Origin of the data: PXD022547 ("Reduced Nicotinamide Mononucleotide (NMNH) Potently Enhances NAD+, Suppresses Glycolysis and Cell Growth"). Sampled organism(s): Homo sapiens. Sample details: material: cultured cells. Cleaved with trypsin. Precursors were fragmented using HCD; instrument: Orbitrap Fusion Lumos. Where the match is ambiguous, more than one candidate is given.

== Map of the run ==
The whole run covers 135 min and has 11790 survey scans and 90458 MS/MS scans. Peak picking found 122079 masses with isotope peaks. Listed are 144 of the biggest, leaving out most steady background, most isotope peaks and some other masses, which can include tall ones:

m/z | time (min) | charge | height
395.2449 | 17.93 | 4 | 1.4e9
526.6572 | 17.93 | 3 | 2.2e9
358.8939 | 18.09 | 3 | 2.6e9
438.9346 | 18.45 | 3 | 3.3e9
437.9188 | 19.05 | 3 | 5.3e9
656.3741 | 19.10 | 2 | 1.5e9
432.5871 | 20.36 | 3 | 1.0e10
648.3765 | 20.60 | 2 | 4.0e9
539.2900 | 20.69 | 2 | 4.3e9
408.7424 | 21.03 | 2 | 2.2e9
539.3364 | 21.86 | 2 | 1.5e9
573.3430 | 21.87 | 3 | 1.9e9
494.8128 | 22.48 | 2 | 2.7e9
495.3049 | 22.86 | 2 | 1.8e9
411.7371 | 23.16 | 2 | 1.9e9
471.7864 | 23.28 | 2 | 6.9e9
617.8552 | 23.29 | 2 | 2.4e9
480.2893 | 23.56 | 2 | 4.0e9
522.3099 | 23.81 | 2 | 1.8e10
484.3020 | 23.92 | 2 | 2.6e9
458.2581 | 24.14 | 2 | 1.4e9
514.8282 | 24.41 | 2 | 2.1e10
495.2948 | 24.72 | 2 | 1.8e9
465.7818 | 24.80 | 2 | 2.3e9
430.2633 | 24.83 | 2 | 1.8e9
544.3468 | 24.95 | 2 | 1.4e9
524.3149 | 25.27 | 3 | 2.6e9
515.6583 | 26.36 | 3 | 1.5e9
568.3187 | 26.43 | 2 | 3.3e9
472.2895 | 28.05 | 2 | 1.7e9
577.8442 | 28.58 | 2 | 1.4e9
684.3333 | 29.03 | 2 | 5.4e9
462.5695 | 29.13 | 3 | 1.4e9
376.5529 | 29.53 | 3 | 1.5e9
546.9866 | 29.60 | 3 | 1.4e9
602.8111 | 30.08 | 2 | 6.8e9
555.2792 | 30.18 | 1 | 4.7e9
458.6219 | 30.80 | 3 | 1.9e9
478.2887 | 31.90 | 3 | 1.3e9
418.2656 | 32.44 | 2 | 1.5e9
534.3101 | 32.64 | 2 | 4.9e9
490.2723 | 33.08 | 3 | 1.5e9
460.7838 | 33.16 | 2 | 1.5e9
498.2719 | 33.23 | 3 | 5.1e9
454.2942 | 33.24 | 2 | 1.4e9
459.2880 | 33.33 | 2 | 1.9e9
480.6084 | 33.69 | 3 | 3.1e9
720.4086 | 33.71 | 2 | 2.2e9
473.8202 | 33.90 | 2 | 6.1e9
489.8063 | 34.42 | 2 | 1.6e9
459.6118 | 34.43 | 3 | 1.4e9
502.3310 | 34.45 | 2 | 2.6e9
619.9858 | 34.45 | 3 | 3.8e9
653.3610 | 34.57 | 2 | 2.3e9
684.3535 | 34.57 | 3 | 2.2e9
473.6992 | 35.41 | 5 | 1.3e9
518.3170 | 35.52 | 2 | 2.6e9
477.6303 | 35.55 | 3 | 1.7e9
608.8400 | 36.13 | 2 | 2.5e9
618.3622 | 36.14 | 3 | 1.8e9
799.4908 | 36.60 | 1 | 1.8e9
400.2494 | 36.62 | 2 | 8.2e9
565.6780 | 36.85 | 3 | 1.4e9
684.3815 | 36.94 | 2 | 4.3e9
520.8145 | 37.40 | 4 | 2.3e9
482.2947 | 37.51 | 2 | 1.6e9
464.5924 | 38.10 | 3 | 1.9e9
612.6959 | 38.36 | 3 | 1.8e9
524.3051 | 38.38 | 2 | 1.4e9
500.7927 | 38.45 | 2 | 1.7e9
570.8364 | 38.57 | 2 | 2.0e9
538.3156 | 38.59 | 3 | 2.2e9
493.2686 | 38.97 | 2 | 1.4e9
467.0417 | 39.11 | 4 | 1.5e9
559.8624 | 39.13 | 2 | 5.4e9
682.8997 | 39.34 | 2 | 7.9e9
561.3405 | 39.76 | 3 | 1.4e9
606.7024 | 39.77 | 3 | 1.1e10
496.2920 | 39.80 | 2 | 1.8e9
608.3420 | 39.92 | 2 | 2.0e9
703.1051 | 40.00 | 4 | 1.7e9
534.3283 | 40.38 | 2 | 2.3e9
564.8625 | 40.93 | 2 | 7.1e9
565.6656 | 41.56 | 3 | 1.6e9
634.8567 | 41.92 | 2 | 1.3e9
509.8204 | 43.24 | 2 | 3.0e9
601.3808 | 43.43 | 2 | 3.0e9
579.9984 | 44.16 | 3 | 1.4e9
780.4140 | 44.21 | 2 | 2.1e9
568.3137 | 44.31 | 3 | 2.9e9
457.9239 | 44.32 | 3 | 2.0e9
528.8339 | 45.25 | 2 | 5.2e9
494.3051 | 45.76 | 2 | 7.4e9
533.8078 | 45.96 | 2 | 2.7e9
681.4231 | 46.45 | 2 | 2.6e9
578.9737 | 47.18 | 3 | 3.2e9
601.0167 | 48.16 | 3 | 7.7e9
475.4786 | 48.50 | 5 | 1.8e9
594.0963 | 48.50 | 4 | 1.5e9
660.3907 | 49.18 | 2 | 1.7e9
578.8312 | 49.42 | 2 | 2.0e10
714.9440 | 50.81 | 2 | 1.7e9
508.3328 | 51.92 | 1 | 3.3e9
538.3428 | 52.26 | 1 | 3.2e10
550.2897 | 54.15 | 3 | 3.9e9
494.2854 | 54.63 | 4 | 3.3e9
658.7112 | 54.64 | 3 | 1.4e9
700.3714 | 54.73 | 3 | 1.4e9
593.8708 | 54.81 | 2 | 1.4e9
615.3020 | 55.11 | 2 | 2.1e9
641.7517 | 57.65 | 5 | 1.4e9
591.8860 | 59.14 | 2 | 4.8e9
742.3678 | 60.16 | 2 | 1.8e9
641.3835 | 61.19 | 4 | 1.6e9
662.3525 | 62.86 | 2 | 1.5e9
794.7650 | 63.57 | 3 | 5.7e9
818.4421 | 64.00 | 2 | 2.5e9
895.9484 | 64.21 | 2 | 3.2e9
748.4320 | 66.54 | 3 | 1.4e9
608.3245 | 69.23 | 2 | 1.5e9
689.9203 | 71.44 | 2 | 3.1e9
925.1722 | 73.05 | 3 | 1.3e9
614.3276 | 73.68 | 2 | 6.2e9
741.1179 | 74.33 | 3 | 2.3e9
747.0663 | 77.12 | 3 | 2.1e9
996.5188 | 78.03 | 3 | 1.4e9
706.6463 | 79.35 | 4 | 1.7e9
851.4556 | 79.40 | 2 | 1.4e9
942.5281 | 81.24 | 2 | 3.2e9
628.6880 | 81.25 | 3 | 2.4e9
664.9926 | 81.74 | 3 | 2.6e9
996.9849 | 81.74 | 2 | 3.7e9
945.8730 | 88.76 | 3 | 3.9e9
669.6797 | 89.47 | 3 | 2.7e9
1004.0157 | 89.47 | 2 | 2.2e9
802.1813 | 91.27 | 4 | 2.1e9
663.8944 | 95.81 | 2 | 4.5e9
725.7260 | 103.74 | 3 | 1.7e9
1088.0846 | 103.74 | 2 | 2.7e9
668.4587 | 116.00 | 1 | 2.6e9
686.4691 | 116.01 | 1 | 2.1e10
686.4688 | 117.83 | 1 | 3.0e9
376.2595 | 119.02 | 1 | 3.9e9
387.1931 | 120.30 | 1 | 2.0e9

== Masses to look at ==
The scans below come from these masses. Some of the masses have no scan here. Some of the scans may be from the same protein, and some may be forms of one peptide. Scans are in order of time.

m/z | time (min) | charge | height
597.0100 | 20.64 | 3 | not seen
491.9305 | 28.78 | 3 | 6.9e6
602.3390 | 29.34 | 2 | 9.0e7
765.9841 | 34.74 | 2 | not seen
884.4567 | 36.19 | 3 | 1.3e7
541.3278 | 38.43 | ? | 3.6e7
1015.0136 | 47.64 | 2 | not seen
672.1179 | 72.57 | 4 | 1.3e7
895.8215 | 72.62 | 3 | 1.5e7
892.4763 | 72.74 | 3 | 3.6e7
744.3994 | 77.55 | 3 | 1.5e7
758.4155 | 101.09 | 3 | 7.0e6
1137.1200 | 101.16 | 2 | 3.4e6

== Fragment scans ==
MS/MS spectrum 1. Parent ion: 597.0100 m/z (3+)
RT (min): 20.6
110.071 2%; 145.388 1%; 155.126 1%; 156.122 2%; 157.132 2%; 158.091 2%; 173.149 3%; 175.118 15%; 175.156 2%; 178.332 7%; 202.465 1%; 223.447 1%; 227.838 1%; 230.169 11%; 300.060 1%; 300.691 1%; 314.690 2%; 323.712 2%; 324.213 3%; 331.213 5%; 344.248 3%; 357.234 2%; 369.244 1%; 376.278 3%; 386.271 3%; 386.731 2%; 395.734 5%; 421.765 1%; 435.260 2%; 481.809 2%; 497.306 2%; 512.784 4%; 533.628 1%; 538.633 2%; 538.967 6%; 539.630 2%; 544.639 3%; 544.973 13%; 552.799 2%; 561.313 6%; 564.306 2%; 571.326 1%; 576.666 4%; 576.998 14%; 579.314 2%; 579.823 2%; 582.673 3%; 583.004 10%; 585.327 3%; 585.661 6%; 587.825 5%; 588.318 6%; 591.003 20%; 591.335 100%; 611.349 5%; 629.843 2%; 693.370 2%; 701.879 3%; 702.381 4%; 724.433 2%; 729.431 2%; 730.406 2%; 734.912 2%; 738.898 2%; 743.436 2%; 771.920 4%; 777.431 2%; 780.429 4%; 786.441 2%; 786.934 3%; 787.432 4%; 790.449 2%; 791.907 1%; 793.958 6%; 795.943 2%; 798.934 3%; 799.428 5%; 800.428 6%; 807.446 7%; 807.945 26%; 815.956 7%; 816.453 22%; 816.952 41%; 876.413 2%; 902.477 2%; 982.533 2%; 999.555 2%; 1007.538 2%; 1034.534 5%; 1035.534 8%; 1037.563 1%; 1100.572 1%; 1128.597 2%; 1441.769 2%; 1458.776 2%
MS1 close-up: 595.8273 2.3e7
Marked peaks: {"175.118": "y1", "331.213": "y3++", "790.449": "y4", "395.734": "y4++", "701.879": "y9++", "386.271": "b1", "314.690": "b3++", "435.260": "b5++", "564.306": "b7++", "807.446": "b9++", "158.091": "y1-NH3", "386.731": "y4-H2O++", "902.477": "y5-NH3", "693.370": "y9-NH3++", "497.306": "b2-NH3", "611.349": "b3-NH3", "724.433": "b4-NH3", "798.934": "b9-NH3++", "591.003": "precursor-NH3+++", "230.169": "cleaved tag", "591.335": "precursor-NH3+++ M+1", "702.381": "y9++ M+1", "807.945": "b9++ M+1"}
Possible peptides:
1. (+229.16)-RQNLQEEK(+229.16)ER via the M+1 peak (99%)

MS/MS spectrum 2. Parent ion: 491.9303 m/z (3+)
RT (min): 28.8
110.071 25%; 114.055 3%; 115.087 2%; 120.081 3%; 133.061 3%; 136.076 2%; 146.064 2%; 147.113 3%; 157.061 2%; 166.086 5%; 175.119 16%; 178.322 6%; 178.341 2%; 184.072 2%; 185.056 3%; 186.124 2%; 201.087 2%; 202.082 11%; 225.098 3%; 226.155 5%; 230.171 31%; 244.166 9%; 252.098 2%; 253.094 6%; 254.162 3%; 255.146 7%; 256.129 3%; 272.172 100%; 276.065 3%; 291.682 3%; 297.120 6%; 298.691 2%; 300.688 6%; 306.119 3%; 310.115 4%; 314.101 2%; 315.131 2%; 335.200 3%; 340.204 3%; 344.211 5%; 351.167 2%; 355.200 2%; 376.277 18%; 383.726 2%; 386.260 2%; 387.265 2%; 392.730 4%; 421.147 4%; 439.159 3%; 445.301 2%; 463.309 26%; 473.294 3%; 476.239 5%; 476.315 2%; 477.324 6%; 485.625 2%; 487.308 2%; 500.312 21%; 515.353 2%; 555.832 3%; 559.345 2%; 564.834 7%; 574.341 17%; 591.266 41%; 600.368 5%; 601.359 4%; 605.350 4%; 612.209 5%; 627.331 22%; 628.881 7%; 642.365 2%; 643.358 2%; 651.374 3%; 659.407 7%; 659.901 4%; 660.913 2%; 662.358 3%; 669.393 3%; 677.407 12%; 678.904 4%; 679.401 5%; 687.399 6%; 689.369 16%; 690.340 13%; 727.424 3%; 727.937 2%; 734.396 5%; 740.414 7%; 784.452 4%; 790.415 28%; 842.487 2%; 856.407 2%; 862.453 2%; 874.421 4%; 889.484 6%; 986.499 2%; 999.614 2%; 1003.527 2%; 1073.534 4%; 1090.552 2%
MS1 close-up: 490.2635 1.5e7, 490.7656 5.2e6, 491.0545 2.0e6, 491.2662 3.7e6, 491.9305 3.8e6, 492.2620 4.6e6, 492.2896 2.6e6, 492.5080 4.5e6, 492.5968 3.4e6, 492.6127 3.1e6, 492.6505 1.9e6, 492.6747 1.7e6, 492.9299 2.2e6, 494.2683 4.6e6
Marked peaks: {"376.277": "y1", "463.309": "y2", "600.368": "y3", "300.688": "y3++", "687.399": "y4", "784.452": "y5", "392.730": "y5++", "476.239": "b2", "591.266": "b3", "690.340": "b4", "874.421": "b6", "445.301": "y2-H2O", "291.682": "y3-H2O++", "669.393": "y4-H2O", "335.200": "y4-H2O++", "383.726": "y5-H2O++", "856.407": "b6-H2O", "110.071": "imm. H", "230.171": "cleaved tag"}
Possible peptides:
1. (+229.16)-MDDVPSHSK(+229.16) (99%)

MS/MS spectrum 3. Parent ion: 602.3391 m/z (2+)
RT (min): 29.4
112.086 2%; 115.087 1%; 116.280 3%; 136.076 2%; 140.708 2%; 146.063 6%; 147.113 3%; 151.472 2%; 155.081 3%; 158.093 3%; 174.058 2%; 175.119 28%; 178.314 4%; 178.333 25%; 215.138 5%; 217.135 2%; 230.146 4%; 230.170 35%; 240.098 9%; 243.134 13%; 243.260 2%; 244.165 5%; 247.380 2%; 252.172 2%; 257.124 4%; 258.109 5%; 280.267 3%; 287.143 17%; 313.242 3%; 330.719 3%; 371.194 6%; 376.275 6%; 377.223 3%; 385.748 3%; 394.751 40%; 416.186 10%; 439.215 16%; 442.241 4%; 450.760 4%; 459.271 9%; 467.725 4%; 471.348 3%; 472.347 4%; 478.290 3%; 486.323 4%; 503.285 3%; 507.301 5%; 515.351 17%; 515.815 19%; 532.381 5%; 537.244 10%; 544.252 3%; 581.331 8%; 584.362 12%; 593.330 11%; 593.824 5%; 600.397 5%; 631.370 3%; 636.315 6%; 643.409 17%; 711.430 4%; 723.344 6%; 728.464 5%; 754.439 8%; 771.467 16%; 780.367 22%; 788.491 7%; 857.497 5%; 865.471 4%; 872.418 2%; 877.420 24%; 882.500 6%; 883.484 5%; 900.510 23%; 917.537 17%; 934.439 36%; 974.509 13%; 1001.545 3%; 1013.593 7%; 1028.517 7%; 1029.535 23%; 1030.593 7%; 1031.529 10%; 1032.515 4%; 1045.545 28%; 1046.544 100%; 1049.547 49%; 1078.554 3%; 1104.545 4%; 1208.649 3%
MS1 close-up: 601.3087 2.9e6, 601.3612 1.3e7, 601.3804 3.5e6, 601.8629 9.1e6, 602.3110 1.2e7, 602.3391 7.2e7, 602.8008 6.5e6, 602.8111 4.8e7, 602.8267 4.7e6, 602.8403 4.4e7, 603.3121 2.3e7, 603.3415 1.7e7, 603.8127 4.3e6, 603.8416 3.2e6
Marked peaks: {"175.119": "y1", "532.381": "y2", "788.491": "y4", "394.751": "y4++", "917.537": "y5", "459.271": "y5++", "515.815": "y6++", "174.058": "b1", "287.143": "b2", "416.186": "b3", "544.252": "b4", "158.093": "y1-NH3", "515.351": "y2-NH3", "643.409": "y3-NH3", "771.467": "y4-NH3", "900.510": "y5-NH3", "450.760": "y5-NH3++", "1013.593": "y6-NH3", "507.301": "y6-NH3++", "146.063": "a1", "593.330": "precursor-H2O++", "593.824": "precursor-NH3++", "371.194": "internal IEQ", "112.086": "imm. R-NH3", "230.170": "cleaved tag"}
Possible peptides:
1. (+42.01)-MIEQQK(+229.16)R (99%)

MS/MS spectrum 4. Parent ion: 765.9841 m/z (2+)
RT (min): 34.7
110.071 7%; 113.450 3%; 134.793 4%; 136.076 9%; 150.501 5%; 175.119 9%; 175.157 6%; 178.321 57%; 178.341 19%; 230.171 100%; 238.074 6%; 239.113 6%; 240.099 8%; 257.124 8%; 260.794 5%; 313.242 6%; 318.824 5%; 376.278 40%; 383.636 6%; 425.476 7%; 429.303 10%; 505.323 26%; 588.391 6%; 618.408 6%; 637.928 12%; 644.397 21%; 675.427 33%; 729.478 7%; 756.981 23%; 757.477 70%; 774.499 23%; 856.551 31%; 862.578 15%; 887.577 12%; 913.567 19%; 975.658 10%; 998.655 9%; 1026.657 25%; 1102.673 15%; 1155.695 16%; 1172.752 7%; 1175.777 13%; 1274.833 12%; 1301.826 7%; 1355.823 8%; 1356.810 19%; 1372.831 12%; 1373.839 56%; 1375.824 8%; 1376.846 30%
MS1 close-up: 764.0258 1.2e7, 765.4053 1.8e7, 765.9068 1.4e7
Marked peaks: {"376.278": "y1", "505.323": "y2", "862.578": "y3", "975.658": "y4", "1175.777": "y6", "588.391": "y6++", "1274.833": "y7", "637.928": "y7++", "257.124": "b2", "1026.657": "b7", "1155.695": "b8", "239.113": "b2-H2O", "240.099": "b2-NH3", "998.655": "a7", "756.981": "precursor-H2O++", "757.477": "precursor-NH3++", "230.171": "cleaved tag"}
Possible peptides:
1. QQVSLLK(+229.16)EK(+229.16) (99%)

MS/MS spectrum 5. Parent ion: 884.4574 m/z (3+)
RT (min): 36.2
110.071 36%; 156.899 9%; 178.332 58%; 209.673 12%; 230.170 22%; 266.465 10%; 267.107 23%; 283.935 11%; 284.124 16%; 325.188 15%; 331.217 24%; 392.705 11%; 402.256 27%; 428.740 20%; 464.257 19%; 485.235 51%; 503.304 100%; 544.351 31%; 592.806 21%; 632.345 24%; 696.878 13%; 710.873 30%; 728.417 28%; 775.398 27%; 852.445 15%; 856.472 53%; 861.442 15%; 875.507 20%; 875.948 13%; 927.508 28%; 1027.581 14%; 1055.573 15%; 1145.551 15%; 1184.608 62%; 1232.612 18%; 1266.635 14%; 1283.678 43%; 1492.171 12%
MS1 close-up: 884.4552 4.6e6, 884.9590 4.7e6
Marked peaks: no assignments
Possible peptides: none found

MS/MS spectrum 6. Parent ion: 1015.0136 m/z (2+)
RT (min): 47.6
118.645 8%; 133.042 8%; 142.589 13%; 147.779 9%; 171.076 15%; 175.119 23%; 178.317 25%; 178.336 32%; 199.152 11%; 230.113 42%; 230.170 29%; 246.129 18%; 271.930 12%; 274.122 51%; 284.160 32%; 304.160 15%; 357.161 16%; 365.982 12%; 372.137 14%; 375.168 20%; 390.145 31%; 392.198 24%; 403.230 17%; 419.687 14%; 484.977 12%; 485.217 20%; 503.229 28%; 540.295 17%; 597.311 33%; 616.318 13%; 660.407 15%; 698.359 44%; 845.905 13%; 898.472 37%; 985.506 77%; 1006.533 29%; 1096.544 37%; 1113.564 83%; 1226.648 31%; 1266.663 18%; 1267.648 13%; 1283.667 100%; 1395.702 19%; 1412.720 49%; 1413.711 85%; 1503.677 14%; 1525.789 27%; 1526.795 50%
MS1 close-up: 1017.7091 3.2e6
Marked peaks: no assignments
Possible peptides: none found

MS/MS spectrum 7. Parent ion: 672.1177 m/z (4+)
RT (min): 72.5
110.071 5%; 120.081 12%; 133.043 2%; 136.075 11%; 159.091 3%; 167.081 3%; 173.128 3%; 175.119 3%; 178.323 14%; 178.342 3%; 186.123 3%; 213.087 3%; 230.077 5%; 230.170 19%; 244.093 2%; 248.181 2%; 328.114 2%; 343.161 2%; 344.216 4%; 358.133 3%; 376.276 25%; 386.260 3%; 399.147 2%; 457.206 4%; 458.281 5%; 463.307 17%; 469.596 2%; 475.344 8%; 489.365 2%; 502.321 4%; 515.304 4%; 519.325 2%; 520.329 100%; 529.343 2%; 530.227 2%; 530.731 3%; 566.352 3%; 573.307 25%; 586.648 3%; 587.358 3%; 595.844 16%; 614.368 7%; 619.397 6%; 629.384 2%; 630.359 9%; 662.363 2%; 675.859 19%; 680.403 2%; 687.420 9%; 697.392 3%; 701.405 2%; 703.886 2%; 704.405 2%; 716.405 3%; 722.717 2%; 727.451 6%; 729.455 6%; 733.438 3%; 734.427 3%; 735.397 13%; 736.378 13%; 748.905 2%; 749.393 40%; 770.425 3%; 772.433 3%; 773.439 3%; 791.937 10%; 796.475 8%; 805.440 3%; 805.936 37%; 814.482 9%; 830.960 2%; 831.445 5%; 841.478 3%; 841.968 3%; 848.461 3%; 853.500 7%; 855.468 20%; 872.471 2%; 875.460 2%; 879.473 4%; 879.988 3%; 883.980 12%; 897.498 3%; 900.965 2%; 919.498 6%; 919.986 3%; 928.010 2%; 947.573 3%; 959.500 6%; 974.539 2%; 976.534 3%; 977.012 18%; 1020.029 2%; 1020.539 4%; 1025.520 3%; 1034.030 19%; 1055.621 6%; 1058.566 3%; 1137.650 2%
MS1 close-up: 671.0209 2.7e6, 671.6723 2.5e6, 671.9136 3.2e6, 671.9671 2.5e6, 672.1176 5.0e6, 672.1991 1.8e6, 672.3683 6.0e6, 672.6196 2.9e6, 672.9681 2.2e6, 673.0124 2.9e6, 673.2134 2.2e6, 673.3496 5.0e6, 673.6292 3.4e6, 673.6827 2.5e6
Marked peaks: {"376.276": "y1", "463.307": "y2", "520.329": "y3", "619.397": "y4", "733.438": "y5", "848.461": "y6", "919.498": "y7", "976.534": "y8", "458.281": "b2", "573.307": "b3", "736.378": "b4", "595.844": "b6++", "675.859": "b7++", "749.393": "b8++", "805.936": "b9++", "855.468": "b10++", "883.980": "b11++", "977.012": "b13++", "1034.030": "b14++", "502.321": "y3-H2O", "831.445": "y6-NH3", "959.500": "y8-NH3", "1058.566": "y9-NH3", "875.460": "b11-NH3++", "1025.520": "b14-NH3++", "230.077": "internal DN", "244.093": "internal GAD", "343.161": "internal VGAD", "358.133": "internal GADN", "120.081": "imm. F", "133.043": "imm. C(cam)", "136.075": "imm. Y", "230.170": "cleaved tag"}
Possible peptides:
1. (+229.16)-LDDYPK(+229.16)C(+57.02)FIVGADNVGSK(+229.16) (99%)

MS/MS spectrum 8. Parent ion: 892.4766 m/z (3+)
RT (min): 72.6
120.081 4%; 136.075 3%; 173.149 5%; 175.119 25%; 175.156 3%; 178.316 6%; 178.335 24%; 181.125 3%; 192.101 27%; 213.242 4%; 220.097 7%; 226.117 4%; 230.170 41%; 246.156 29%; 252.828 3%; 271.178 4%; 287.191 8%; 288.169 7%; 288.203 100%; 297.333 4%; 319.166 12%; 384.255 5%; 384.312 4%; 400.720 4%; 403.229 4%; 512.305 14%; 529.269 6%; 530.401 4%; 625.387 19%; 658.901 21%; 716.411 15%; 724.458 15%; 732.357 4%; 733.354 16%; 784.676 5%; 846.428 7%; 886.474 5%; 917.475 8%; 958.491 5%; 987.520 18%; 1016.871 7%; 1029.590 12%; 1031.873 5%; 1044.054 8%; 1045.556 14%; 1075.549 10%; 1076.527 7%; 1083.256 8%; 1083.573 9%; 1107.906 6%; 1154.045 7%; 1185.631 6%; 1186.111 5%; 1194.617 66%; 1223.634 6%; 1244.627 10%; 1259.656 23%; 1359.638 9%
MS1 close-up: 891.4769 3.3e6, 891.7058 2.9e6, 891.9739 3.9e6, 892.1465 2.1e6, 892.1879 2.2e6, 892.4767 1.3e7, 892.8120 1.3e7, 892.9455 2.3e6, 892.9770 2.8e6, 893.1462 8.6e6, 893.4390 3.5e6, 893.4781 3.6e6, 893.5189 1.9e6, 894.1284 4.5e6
Marked peaks: {"175.119": "y1", "288.203": "y2", "403.229": "y3", "658.901": "y9++", "716.411": "y10++", "287.191": "b1", "512.305": "b3", "625.387": "b4", "724.458": "b5", "1359.638": "b11", "987.520": "b15++", "1044.054": "b16++", "1194.617": "b18++", "271.178": "y2-NH3", "1186.111": "b18-NH3++", "886.474": "precursor-H2O+++", "226.117": "internal PQ", "230.170": "cleaved tag"}
Possible peptides:
1. (+229.16)-GPQLVC(+57.02)TGSDDGTVK(+229.16)LWDIR (99%)

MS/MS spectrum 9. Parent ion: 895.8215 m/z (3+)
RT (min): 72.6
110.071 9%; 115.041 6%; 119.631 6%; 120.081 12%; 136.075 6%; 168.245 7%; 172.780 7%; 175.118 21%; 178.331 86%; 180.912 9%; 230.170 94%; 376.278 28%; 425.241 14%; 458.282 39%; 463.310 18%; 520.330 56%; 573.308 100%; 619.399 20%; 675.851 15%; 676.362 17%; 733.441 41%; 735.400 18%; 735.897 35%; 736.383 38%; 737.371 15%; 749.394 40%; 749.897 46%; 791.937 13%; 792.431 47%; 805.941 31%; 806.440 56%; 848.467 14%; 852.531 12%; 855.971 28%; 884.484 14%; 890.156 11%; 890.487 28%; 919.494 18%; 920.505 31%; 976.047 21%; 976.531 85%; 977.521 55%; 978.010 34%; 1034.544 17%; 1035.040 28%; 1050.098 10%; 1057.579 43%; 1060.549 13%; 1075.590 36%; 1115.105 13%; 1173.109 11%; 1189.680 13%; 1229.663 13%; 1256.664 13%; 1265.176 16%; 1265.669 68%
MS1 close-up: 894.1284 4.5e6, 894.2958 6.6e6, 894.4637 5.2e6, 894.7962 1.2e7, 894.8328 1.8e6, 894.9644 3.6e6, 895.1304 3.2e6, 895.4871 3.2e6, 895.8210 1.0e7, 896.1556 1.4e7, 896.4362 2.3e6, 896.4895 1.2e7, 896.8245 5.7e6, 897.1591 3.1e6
Same neutral mass as scan 7, in a different charge state and at about the same time. The peaks in common include scan 7's y1, y2, y3, y4, y5, y6, y7 and y8.
Marked peaks: {"376.278": "y1", "463.310": "y2", "520.330": "y3", "619.399": "y4", "733.441": "y5", "848.467": "y6", "919.494": "y7", "976.531": "y8", "1075.590": "y9", "458.282": "b2", "573.308": "b3", "736.383": "b4", "675.851": "b7++", "749.394": "b8++", "805.941": "b9++", "1057.579": "y9-H2O", "890.156": "precursor-NH3+++", "120.081": "imm. F", "136.075": "imm. Y", "230.170": "cleaved tag", "749.897": "b8++ M+1", "806.440": "b9++ M+1", "890.487": "precursor-NH3+++ M+1"}
Possible peptides:
1. (+229.16)-LDDYPK(+229.16)C(+57.02)FIVGADNVGSK(+229.16) (99%)

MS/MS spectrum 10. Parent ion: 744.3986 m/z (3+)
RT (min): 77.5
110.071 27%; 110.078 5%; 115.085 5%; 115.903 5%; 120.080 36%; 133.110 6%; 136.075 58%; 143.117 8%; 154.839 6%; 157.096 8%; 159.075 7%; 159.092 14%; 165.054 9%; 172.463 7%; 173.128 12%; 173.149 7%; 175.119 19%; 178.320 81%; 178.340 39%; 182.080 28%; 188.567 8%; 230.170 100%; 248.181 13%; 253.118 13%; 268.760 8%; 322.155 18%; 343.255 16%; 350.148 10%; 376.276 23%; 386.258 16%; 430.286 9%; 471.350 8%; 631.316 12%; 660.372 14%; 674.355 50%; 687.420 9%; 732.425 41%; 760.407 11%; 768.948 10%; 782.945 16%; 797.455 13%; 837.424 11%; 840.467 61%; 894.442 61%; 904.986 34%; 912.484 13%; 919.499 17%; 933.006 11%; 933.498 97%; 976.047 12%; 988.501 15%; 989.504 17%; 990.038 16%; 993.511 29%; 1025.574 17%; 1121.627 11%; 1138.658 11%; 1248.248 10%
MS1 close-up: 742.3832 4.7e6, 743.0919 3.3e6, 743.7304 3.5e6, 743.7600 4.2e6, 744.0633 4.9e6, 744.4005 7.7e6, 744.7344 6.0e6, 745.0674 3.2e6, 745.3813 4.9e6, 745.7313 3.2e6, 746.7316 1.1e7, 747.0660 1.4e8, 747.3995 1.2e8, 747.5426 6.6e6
Marked peaks: {"182.080": "y1", "253.118": "y2", "343.255": "b1", "430.286": "b2", "674.355": "b4", "837.424": "b5", "894.442": "b6", "993.511": "b7", "732.425": "b9++", "782.945": "b10++", "840.467": "b11++", "904.986": "b12++", "933.498": "b13++", "990.038": "b14++", "660.372": "y10-H2O++", "157.096": "internal GV", "471.350": "internal LK(+229.16)", "687.420": "internal LK(+229.16)TD", "136.075": "imm. Y", "230.170": "cleaved tag"}
Possible peptides:
1. (+229.16)-LSEDYGVLK(+229.16)TDEGIAY (99%)

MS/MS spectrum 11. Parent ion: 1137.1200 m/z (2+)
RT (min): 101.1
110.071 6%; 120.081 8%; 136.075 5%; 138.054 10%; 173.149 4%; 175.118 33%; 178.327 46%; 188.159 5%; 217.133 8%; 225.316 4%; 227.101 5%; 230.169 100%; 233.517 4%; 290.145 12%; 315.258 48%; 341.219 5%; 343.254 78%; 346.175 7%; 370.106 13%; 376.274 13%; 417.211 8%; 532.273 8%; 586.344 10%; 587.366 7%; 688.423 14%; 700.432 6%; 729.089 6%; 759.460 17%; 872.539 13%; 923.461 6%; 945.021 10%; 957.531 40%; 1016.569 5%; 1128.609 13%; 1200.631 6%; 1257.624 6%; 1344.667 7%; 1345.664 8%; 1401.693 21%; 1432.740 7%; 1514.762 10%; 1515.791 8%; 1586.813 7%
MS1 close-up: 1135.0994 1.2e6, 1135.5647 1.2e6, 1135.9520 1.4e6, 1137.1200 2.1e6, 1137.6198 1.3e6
Marked peaks: {"175.118": "y1", "290.145": "y2", "532.273": "y4", "957.531": "y9", "1200.631": "y11", "1257.624": "y12", "1344.667": "y13", "1401.693": "y14", "1514.762": "y15", "343.254": "b1", "587.366": "b3", "688.423": "b4", "759.460": "b5", "872.539": "b6", "315.258": "a1", "1128.609": "precursor-NH3++", "346.175": "internal PFT", "417.211": "internal PFTA", "120.081": "imm. F", "230.169": "cleaved tag", "1345.664": "y13 M+1"}
Possible peptides:
1. (+229.16)-LPFTALGSGQDAALAVLEDR (99%)

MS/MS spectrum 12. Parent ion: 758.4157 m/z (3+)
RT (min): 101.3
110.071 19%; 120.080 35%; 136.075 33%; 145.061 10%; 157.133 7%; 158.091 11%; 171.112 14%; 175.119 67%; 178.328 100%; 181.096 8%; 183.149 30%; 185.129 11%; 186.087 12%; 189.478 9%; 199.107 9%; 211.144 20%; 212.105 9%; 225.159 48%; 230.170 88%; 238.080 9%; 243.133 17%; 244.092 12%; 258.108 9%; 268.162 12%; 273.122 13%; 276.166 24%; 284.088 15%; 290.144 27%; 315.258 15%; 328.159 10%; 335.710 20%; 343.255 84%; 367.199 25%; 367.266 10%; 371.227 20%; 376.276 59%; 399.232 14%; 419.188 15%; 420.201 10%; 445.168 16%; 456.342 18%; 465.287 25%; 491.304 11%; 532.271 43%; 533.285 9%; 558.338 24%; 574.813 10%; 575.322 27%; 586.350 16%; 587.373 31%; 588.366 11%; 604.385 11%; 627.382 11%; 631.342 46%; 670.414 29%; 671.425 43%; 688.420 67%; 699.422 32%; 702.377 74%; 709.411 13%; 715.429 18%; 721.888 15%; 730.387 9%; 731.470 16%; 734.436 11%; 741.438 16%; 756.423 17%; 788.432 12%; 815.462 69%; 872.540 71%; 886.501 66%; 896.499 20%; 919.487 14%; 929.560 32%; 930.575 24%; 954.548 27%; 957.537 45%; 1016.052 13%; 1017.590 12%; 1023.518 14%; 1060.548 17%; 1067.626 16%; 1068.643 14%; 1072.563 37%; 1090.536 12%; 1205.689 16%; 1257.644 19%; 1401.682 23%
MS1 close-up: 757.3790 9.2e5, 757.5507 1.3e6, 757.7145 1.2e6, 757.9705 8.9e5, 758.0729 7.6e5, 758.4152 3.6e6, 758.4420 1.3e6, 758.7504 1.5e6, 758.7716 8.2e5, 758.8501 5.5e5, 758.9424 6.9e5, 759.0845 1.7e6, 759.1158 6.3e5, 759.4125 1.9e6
Same neutral mass as scan 11, at another charge and at about the same time. Shared peaks include scan 11's b4, b6, y1, y2, y4, y9, y12 and y14.
Marked peaks: {"175.119": "y1", "290.144": "y2", "419.188": "y3", "532.271": "y4", "631.342": "y5", "702.377": "y6", "815.462": "y7", "886.501": "y8", "957.537": "y9", "1072.563": "y10", "1257.644": "y12", "1401.682": "y14", "343.255": "b1", "587.373": "b3", "688.420": "b4", "872.540": "b6", "929.560": "b7", "158.091": "y1-NH3", "273.122": "y2-NH3", "399.232": "y7-H2O++", "670.414": "b4-H2O", "741.438": "b5-H2O", "315.258": "a1", "145.061": "internal GS", "157.133": "internal AL-CO", "171.112": "internal LG", "185.129": "internal AL", "186.087": "internal GQ", "243.133": "internal LE", "244.092": "internal QD", "258.108": "internal DAA", "120.080": "imm. F", "230.170": "cleaved tag"}
Possible peptides:
1. (+229.16)-LPFTALGSGQDAALAVLEDR (99%)

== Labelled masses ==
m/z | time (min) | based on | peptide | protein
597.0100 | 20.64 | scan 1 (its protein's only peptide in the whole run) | (+229.16)-RQNLQEEK(+229.16)ER via the M+1 peak | FAF2 (rests on one peptide)
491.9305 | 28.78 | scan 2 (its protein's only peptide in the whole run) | (+229.16)-MDDVPSHSK(+229.16) | DMXL2 (rests on one peptide)
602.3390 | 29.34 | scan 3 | (+42.01)-MIEQQK(+229.16)R | SNRNP40
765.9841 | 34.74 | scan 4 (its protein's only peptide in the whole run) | QQVSLLK(+229.16)EK(+229.16) | AIMP1 (rests on one peptide)
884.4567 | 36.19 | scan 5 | unknown | -
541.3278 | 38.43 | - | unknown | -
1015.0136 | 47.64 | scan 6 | unknown | -
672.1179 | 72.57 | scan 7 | (+229.16)-LDDYPK(+229.16)C(+57.02)FIVGADNVGSK(+229.16) | RPLP0 (or a close relative)
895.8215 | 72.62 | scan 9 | (+229.16)-LDDYPK(+229.16)C(+57.02)FIVGADNVGSK(+229.16) | RPLP0 (or a close relative)
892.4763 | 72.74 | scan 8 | (+229.16)-GPQLVC(+57.02)TGSDDGTVK(+229.16)LWDIR | SNRNP40
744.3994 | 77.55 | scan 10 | (+229.16)-LSEDYGVLK(+229.16)TDEGIAY | PRDX2
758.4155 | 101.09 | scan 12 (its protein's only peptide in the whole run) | (+229.16)-LPFTALGSGQDAALAVLEDR | PSMB10 (rests on one peptide)
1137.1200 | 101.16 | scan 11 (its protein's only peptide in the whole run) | (+229.16)-LPFTALGSGQDAALAVLEDR | PSMB10 (rests on one peptide)

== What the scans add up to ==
- Scans 3 and 8: 2 peptides of U5 small nuclear ribonucleoprotein 40 kDa protein (SNRNP40, Q96DI7). These scans cover residues 1-7 and 163-182 of its 357 residues.